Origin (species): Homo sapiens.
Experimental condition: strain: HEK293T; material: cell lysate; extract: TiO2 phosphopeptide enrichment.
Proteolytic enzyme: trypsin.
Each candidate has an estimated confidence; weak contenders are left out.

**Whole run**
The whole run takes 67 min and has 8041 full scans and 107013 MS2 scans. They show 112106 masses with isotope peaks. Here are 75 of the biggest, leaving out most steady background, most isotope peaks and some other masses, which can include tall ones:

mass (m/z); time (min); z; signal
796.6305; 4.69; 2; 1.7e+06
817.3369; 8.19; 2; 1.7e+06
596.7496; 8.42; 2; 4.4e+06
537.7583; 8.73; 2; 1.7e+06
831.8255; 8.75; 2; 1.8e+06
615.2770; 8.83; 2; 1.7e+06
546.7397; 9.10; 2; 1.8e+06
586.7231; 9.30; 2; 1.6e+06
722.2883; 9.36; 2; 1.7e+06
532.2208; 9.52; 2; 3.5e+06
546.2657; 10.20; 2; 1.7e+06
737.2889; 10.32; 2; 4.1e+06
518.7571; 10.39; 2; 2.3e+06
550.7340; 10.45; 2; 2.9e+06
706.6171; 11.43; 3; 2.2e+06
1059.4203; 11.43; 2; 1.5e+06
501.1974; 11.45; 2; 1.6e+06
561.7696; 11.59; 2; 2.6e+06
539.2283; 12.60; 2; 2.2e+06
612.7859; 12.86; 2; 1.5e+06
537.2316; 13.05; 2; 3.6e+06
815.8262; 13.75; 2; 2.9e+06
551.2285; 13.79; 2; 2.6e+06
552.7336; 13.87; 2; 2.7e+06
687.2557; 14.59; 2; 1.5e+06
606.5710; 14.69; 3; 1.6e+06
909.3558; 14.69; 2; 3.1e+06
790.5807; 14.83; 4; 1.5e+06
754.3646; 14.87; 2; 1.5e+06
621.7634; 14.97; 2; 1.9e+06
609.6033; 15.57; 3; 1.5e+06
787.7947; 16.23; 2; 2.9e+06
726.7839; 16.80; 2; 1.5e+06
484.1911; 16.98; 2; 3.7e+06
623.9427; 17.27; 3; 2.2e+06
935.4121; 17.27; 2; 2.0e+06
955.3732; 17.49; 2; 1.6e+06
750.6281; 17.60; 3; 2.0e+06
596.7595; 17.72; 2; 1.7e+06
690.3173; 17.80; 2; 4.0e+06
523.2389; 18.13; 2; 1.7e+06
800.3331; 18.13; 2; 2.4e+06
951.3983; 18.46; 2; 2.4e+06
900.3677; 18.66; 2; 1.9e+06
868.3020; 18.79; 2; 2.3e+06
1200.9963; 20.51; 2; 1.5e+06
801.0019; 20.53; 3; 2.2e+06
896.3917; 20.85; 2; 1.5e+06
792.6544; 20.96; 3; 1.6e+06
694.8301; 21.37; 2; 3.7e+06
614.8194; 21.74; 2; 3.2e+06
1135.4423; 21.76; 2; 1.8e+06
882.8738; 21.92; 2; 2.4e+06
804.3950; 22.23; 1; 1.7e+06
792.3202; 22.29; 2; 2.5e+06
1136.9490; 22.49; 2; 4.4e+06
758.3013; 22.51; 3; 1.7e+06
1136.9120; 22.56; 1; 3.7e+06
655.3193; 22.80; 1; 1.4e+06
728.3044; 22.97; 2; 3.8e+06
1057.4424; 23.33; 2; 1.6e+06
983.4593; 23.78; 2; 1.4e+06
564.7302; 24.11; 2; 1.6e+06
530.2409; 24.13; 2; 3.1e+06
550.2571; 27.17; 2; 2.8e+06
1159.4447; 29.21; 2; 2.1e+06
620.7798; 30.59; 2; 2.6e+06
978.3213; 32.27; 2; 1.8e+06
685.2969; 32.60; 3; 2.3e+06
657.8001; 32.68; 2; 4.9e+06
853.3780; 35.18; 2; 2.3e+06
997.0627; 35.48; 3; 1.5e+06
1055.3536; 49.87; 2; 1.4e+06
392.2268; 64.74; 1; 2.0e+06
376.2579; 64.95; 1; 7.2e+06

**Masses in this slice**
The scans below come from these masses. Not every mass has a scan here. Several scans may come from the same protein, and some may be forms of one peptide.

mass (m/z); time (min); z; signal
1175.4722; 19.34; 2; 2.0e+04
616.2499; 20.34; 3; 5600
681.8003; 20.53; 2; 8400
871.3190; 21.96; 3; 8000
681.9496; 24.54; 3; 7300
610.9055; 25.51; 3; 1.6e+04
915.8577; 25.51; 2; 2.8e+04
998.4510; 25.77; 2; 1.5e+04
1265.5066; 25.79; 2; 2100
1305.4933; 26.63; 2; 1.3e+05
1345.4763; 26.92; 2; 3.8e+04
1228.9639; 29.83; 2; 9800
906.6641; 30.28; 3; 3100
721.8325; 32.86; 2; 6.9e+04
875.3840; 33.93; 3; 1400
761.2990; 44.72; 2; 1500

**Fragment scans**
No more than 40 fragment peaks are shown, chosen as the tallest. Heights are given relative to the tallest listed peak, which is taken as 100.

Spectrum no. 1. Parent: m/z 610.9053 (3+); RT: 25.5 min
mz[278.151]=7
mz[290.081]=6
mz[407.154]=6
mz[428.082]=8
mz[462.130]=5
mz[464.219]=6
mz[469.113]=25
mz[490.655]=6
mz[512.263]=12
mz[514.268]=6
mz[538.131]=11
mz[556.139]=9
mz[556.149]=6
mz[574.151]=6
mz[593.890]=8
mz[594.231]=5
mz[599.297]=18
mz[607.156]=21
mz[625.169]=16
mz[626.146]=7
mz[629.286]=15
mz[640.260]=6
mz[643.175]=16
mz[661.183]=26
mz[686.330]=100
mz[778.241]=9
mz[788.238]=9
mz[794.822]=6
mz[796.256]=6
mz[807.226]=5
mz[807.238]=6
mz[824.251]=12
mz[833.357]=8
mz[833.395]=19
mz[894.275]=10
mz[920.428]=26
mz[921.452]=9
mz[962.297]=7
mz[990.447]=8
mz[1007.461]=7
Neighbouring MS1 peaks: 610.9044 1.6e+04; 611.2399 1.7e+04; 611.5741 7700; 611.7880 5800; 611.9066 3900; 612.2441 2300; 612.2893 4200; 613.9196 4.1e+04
Matched peaks: 278.15 is y2+, 512.26 is y4+, 599.30 is y5+, 686.33 is y6+, 833.40 is y7+, 920.43 is y8+, 1007.46 is y9+, 629.29 is y11++, 574.15 is b4+, 661.18 is b5+, 824.25 is b6+, 990.45 is y9-NH3+, 469.11 is b3-H2O+, 556.14 is b4-H2O+, 643.18 is b5-H2O+, 807.23 is b6-NH3+, 796.26 is a6+
Top candidate: ENY[Phospho]SSYSSFSSPHMK, secure
From: DBIRD complex subunit ZNF326 (ZNF326, Q5BKZ1)

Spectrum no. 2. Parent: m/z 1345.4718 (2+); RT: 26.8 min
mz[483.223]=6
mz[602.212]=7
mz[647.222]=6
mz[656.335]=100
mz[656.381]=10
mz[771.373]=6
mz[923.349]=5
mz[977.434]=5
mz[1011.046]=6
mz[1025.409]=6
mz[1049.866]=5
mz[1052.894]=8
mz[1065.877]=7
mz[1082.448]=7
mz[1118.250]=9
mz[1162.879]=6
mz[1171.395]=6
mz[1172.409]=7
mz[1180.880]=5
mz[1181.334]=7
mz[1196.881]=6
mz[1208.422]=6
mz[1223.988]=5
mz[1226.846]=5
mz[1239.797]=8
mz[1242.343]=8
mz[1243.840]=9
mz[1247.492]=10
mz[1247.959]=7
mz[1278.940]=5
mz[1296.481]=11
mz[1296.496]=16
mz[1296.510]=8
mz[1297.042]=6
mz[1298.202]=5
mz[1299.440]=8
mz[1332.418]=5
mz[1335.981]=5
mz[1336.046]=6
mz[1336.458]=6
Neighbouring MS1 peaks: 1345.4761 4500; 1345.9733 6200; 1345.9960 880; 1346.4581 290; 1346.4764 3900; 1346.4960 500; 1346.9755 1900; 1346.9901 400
Matched peaks: 656.34 is y6+, 771.37 is y7+, 1332.42 is b12+, 1082.45 is y21-H3PO4++, 1296.48 is precursor-H3PO4++, 1336.46 is precursor-H2O++
Top candidate: NY[Phospho]AGEEEEEGSGSS[Phospho]EGFDPPATDR, outside chance; alternatively NYAGEEEEEGS[Phospho]GSS[Phospho]EGFDPPATDR, outside chance; alternatively NYAGEEEEEGSGS[Phospho]S[Phospho]EGFDPPATDR, outside chance; alternatively NY[Phospho]AGEEEEEGSGS[Phospho]SEGFDPPATDR, outside chance
From: Y-box-binding protein 3 (YBX3, P16989), if the peptide is right

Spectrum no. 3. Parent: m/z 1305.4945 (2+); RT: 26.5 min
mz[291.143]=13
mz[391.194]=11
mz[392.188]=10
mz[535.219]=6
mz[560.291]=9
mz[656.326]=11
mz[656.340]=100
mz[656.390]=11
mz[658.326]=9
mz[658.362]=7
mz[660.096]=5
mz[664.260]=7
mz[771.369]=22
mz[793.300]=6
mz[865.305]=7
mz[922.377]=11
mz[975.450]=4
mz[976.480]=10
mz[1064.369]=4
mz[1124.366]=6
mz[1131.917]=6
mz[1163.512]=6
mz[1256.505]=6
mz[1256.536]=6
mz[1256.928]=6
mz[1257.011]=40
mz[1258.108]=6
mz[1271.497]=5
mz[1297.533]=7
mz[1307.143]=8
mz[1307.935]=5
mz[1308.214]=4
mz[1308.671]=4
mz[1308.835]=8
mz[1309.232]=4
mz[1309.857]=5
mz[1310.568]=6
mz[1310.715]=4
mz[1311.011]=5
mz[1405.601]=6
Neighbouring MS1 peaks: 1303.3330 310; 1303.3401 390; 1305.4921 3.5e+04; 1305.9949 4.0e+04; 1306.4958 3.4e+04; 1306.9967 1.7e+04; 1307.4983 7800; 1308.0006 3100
Matched peaks: 391.19 is y3+, 656.34 is y6+, 771.37 is y7+, 975.45 is y9+, 1271.50 is y11+, 535.22 is b5+, 664.26 is b6+, 793.30 is b7+, 1256.51 is precursor-H3PO4++
Top candidate: NYAGEEEEEGSGSS[Phospho]EGFDPPATDR, favoured; alternatively NYAGEEEEEGSGS[Phospho]SEGFDPPATDR, outside chance; alternatively NYAGEEEEEGS[Phospho]GSSEGFDPPATDR, outside chance
From: Y-box-binding protein 3 (YBX3, P16989)

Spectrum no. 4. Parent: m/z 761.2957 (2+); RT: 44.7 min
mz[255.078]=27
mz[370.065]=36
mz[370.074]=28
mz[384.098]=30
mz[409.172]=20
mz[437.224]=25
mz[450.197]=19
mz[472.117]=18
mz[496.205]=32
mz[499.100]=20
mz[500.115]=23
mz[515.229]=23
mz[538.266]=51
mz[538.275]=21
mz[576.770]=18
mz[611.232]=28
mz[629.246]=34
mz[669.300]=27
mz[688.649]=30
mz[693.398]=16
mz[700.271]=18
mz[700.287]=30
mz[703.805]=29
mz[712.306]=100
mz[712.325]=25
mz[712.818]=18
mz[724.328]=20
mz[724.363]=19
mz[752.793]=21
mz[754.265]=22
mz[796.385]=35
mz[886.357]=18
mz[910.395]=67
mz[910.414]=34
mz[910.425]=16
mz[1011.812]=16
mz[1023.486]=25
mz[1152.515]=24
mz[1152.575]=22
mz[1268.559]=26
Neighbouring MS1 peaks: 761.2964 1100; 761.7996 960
Matched peaks: 538.27 is y4+, 724.33 is y5+, 910.41 is y7+, 1023.49 is y8+, 1152.52 is y9+, 576.77 is y9++, 370.07 is b3+, 499.10 is b4+, 629.25 is b6-H3PO4+, 700.27 is b7-H3PO4+, 886.36 is b8-H3PO4+, 712.31 is precursor-H3PO4++, 752.79 is precursor-NH3++
Top candidate: S[Phospho]SDELDAWTDFR, favoured; alternatively SS[Phospho]DELDAWTDFR, outside chance
From: Forkhead box protein O3 (FOXO3, O43524)

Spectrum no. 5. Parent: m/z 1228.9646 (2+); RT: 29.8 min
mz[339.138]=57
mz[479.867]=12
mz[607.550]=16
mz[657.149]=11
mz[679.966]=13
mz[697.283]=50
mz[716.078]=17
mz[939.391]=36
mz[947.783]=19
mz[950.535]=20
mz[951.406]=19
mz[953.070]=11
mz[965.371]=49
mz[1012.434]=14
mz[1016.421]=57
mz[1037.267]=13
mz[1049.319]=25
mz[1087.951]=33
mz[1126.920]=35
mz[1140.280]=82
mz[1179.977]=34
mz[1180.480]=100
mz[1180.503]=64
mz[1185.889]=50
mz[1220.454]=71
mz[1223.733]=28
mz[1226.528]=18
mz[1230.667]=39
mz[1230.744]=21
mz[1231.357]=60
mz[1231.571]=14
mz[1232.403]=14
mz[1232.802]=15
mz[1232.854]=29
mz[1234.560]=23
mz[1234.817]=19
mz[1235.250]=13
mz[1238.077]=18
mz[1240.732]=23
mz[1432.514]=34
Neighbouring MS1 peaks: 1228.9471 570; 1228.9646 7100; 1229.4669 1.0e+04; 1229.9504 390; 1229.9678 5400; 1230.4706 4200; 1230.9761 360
Matched peaks: 965.37 is y10+, 697.28 is b6+, 939.39 is b8+, 1179.98 is precursor-H3PO4++, 1220.45 is precursor-NH3++
Top candidate: SMDSYLNQSYGMDNHS[Phospho]GGGGGSR, uncertain; alternatively SMDSYLNQSYGMDNHSGGGGGS[Phospho]R, outside chance
From: DBIRD complex subunit ZNF326 (ZNF326, Q5BKZ1), if the peptide is right

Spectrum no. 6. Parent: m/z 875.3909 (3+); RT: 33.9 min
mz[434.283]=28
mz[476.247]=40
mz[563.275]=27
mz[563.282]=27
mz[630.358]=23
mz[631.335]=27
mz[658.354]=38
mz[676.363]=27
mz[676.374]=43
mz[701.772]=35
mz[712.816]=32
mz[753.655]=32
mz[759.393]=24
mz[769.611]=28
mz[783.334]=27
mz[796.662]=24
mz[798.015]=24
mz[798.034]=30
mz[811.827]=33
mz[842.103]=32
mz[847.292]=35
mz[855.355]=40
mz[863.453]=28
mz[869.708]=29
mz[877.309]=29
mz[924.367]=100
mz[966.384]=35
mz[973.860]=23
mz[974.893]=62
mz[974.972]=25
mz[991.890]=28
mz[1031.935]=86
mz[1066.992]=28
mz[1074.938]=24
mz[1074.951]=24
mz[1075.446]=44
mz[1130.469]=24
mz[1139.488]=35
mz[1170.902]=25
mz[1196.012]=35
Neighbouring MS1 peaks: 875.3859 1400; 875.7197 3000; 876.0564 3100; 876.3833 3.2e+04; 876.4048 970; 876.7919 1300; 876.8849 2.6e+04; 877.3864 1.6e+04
Matched peaks: 924.37 is y15++, 974.89 is y16++, 1074.95 is y18++, 476.25 is b4+, 563.28 is b5+, 676.36 is b6+, 966.38 is y16-NH3++, 1130.47 is y19-NH3++, 658.35 is b6-H2O+, 759.39 is b7-H2O+, 869.71 is precursor-NH3+++, 1075.45 is y18++ iso1
Top candidate: AYLQSITPQGY[Phospho]SDSEERESMPR, uncertain; alternatively AYLQSITPQGYSDSEERES[Phospho]MPR, outside chance; alternatively AYLQSITPQGYS[Phospho]DSEERESMPR, outside chance; alternatively AYLQSITPQGYSDS[Phospho]EERESMPR, outside chance
From: Zinc finger E-box-binding homeobox 2 (ZEB2, O60315), if the peptide is right

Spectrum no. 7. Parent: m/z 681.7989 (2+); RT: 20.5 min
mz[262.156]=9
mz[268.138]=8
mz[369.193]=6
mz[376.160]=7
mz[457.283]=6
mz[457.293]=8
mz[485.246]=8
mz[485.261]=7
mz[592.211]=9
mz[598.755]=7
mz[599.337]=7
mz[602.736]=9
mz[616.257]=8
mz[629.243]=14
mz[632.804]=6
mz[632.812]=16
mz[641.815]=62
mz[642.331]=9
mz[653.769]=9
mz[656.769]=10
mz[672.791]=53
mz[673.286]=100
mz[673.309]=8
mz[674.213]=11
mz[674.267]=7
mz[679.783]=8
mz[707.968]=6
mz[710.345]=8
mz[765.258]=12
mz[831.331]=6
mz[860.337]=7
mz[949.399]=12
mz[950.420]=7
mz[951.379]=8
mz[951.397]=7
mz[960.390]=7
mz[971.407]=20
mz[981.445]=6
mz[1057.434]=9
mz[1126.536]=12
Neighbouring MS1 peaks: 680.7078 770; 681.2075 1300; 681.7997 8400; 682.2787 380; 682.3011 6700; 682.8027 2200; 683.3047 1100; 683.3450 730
Matched peaks: 262.16 is y2+, 765.26 is y5+, 949.40 is y7+, 485.25 is b4+, 376.16 is y3-NH3+, 860.34 is y6-H2O+, 268.14 is b2-NH3+, 632.81 is precursor-H3PO4++, 672.79 is precursor-H2O++, 673.29 is precursor-NH3++
Top candidate: RQEAIY[Phospho]EMSR, probable
From: Neuroepithelial cell-transforming gene 1 protein (NET1, Q7Z628)

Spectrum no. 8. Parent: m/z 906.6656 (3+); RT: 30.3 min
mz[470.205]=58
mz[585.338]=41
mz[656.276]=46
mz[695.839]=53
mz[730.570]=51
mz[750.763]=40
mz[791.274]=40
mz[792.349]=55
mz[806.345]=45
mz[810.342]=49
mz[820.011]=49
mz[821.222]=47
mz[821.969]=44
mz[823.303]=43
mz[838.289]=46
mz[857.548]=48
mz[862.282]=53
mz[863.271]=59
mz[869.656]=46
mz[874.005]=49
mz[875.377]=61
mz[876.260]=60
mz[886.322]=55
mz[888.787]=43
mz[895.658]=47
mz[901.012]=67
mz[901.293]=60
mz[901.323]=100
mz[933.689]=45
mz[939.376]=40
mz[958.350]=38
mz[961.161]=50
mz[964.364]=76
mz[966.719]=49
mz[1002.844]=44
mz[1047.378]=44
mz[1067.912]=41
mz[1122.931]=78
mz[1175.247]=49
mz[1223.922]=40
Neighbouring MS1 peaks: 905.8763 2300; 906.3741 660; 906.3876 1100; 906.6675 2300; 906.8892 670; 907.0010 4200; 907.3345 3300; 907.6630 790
Matched peaks: 964.36 is y17++, 791.27 is b6+, 874.01 is precursor-H3PO4+++
Top candidate: NTY[Phospho]QGFNGMDRDYGPGSY[Phospho]GGMDR, outside chance; alternatively NTY[Phospho]QGFNGMDRDY[Phospho]GPGSYGGMDR, outside chance; alternatively NTY[Phospho]QGFNGMDRDYGPGS[Phospho]YGGMDR, outside chance
From: DBIRD complex subunit ZNF326 (ZNF326, Q5BKZ1), if the peptide is right

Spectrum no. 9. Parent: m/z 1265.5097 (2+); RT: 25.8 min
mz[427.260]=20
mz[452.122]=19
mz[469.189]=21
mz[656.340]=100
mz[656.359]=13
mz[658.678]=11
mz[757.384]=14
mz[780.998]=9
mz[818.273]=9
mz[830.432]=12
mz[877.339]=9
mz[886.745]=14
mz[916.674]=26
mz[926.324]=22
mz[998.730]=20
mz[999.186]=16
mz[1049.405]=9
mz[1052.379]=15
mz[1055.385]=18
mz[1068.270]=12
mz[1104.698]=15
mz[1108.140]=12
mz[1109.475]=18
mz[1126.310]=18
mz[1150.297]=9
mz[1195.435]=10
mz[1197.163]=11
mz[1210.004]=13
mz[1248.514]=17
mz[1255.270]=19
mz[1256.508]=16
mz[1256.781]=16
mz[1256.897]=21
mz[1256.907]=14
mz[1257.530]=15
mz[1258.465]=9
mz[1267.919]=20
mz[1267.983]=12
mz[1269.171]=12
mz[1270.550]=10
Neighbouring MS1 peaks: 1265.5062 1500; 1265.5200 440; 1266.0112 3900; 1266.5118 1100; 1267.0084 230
Matched peaks: 656.34 is y6+, 1195.44 is b11+, 1256.51 is precursor-H2O++
Top candidate: NYAGEEEEEGSGSSEGFDPPATDR, uncertain
From: Y-box-binding protein 3 (YBX3, P16989), if the peptide is right

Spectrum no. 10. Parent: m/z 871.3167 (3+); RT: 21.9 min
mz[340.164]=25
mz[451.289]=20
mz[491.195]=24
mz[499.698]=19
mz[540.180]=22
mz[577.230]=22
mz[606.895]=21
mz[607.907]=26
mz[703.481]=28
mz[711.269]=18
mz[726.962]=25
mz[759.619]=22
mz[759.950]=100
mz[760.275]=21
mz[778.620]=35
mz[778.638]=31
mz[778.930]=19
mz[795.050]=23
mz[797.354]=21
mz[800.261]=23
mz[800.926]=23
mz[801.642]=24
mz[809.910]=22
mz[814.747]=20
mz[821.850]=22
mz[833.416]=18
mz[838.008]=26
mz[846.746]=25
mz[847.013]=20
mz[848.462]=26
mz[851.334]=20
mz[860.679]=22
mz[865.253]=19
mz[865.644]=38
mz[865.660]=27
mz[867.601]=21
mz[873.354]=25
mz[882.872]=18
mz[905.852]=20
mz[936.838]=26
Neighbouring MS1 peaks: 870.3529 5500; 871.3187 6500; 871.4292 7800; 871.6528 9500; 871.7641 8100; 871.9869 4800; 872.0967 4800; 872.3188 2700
Matched peaks: 499.70 is y9++, 936.84 is y16++, 778.62 is y21+++, 577.23 is b6+, 865.64 is precursor-NH3+++
Top candidate: DYGPGSYGGMDRDY[Phospho]GHGSY[Phospho]GGQR, outside chance; alternatively DYGPGSYGGMDRDY[Phospho]GHGS[Phospho]YGGQR, outside chance; alternatively DYGPGSYGGMDRDYGHGS[Phospho]Y[Phospho]GGQR, outside chance
From: DBIRD complex subunit ZNF326 (ZNF326, Q5BKZ1), if the peptide is right

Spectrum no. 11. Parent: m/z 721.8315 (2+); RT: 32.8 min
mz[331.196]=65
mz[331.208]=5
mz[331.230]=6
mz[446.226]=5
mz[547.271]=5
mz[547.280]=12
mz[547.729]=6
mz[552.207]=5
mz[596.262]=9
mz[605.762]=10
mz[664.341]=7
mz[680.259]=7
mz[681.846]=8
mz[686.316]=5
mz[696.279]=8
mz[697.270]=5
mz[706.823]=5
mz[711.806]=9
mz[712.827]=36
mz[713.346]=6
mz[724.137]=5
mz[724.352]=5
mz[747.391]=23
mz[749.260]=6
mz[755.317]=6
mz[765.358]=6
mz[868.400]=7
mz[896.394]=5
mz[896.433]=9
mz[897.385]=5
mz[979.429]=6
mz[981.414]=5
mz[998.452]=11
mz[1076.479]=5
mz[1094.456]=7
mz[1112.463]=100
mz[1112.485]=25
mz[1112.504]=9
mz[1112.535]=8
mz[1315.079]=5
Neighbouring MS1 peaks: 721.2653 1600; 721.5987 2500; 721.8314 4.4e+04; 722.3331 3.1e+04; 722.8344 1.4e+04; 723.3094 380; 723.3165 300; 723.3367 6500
Matched peaks: 547.27 is y5+, 747.39 is y7+, 696.28 is b5+, 896.39 is b7+, 712.83 is precursor-H2O++
Top candidate: DKS[Phospho]RESLEEAAK, uncertain
From: Transcription factor 7-like 2 (TCF7L2, Q9NQB0), if the peptide is right

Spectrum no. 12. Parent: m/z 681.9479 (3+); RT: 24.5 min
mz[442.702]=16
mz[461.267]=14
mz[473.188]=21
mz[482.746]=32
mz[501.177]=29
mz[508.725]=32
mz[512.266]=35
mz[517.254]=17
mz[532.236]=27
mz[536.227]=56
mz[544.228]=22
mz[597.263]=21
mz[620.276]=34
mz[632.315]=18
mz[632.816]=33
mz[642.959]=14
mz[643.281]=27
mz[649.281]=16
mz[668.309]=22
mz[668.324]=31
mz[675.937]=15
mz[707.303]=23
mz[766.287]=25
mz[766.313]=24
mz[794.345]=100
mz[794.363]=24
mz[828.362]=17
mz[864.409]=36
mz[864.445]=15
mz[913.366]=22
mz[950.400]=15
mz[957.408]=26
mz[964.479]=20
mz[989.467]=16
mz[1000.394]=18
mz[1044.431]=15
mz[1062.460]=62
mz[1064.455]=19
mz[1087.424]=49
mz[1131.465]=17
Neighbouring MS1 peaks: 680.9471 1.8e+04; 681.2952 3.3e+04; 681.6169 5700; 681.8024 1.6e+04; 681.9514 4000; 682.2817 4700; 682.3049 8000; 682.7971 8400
Matched peaks: 512.27 is y4+, 766.29 is y6+, 913.37 is y7+, 1000.39 is y8+, 1087.42 is y9+, 544.23 is y9++, 620.28 is b5+, 707.30 is b6+, 794.35 is b7+, 957.41 is b8+, 1044.43 is b9+, 1131.47 is b10+, 668.32 is y6-H3PO4+, 989.47 is y9-H3PO4+, 766.31 is b14-H3PO4++, 649.28 is precursor-H3PO4+++, 675.94 is precursor-H2O+++
Top candidate: GRENYSSYSSFSS[Phospho]PHMK, probable; alternatively GRENYSSYSSFS[Phospho]SPHMK, outside chance
From: DBIRD complex subunit ZNF326 (ZNF326, Q5BKZ1)

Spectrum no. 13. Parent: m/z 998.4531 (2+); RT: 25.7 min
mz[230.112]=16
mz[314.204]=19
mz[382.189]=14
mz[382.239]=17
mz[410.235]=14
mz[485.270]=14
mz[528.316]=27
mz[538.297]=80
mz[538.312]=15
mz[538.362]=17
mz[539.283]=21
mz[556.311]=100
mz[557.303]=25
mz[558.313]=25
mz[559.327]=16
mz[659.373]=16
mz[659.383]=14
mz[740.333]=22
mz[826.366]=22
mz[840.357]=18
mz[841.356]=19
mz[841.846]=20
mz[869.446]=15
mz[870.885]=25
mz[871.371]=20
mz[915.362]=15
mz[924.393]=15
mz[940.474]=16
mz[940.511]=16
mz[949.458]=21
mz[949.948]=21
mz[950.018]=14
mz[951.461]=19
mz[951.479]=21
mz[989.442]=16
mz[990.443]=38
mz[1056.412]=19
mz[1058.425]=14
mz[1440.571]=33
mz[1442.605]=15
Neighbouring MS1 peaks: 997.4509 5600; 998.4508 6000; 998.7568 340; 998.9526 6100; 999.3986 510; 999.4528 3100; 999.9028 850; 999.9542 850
Matched peaks: 659.37 is y6+, 826.37 is y7+, 1056.41 is y9+, 1440.57 is y13+, 870.89 is y16++, 485.27 is b5+, 556.31 is b6+, 869.45 is b9+, 940.47 is b10+, 538.30 is b6-H2O+, 539.28 is b6-NH3+, 528.32 is a6+, 949.46 is precursor-H3PO4++, 989.44 is precursor-H2O++, 230.11 is QT internal
Top candidate: AALQTAPESADDS[Phospho]PSQLSK, favoured; alternatively AALQTAPESADDSPSQLS[Phospho]K, outside chance
From: Forkhead box protein O3 (FOXO3, O43524)

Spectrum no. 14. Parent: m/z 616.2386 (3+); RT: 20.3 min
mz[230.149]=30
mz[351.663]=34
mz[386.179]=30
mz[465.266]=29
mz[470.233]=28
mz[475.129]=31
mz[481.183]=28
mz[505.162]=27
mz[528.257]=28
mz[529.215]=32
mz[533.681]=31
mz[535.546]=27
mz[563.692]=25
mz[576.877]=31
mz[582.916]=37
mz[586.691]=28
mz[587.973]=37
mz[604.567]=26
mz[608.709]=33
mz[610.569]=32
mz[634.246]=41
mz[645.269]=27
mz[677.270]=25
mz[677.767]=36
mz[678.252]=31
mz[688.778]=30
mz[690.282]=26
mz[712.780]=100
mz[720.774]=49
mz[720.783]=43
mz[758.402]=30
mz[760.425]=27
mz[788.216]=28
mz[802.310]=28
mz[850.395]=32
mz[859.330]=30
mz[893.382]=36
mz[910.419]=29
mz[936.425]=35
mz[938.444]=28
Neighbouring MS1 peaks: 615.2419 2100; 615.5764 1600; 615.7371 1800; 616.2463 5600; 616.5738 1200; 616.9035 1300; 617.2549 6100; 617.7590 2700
Matched peaks: 528.26 is y4+, 351.66 is y6++, 936.43 is y8+, 677.27 is y11++, 720.78 is y12++, 802.31 is y13++, 859.33 is y14++, 230.15 is y2-CH4SO+, 688.78 is y12-CH4SO++, 610.57 is precursor-NH3+++, 677.77 is y11++ iso1
Top candidate: ENYSSY[Phospho]SSFSSPHM[Oxidation]K, probable; alternatively ENYSS[Phospho]YSSFSSPHM[Oxidation]K, outside chance
From: DBIRD complex subunit ZNF326 (ZNF326, Q5BKZ1)

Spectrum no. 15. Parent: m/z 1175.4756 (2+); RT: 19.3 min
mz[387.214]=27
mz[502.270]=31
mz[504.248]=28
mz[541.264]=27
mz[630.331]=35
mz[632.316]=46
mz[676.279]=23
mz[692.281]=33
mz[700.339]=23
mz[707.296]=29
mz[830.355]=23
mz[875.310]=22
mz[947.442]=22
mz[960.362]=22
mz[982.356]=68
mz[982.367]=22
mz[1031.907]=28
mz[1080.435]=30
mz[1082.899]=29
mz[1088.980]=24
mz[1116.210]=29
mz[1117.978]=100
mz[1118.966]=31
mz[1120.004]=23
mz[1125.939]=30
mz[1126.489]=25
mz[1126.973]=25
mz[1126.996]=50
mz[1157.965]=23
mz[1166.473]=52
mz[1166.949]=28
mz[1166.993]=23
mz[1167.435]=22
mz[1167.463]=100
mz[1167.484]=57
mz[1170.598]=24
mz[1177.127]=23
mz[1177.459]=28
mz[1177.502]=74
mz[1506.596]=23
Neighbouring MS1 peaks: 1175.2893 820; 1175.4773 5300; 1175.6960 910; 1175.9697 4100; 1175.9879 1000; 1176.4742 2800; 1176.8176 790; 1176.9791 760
Matched peaks: 504.25 is y4+, 982.36 is y17++, 1031.91 is y18++, 947.44 is b9+, 1126.49 is precursor-H3PO4++, 1166.47 is precursor-H2O++, 1166.95 is precursor-NH3++, 1127.00 is precursor-H3PO4++ iso1
Top candidate: SSLVNESETNQNSSSDS[Phospho]EAER, outside chance; alternatively SSLVNESETNQNSSS[Phospho]DSEAER, outside chance; alternatively SSLVNESETNQNSS[Phospho]SDSEAER, outside chance; alternatively SSLVNESETNQNS[Phospho]SSDSEAER, outside chance
From: Transcription factor 7-like 2 (TCF7L2, Q9NQB0), if the peptide is right

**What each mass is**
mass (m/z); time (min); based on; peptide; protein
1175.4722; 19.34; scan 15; SSLVNESETNQNSSSDS[Phospho]EAER (only a guess); TCF7L2, if the peptide is right
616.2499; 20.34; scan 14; ENYSSY[Phospho]SSFSSPHM[Oxidation]K (site uncertain); ZNF326
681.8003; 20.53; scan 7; RQEAIY[Phospho]EMSR; NET1
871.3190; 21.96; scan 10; DYGPGSYGGMDRDY[Phospho]GHGSY[Phospho]GGQR (only a guess); ZNF326, if the peptide is right
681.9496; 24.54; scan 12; GRENYSSYSSFSS[Phospho]PHMK (site uncertain); ZNF326
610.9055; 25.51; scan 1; ENY[Phospho]SSYSSFSSPHMK; ZNF326
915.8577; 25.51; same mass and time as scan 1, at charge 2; ENY[Phospho]SSYSSFSSPHMK; ZNF326
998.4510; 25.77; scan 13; AALQTAPESADDS[Phospho]PSQLSK (site uncertain); FOXO3
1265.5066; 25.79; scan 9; NYAGEEEEEGSGSSEGFDPPATDR (uncertain); YBX3, if the peptide is right
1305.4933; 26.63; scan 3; NYAGEEEEEGSGSS[Phospho]EGFDPPATDR (site uncertain); YBX3
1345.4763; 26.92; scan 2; NY[Phospho]AGEEEEEGSGSS[Phospho]EGFDPPATDR (only a guess); YBX3, if the peptide is right
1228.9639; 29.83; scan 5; SMDSYLNQSYGMDNHS[Phospho]GGGGGSR (uncertain); ZNF326, if the peptide is right
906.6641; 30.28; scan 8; NTY[Phospho]QGFNGMDRDYGPGSY[Phospho]GGMDR (only a guess); ZNF326, if the peptide is right
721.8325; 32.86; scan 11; DKS[Phospho]RESLEEAAK (uncertain); TCF7L2, if the peptide is right
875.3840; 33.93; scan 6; AYLQSITPQGY[Phospho]SDSEERESMPR (only a guess); ZEB2, if the peptide is right
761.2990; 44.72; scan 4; S[Phospho]SDELDAWTDFR (site uncertain); FOXO3

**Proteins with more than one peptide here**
- Scans 1, 12 and 14: 2 peptides of DBIRD complex subunit ZNF326 (ZNF326, Q5BKZ1). These scans cover residues 150-166 of its 582 residues. Scans 5, 8 and 10 may belong here too.
- Scans 4 and 13: 2 peptides of Forkhead box protein O3 (FOXO3, O43524). These scans cover residues 272-290 and 299-310 of its 673 residues.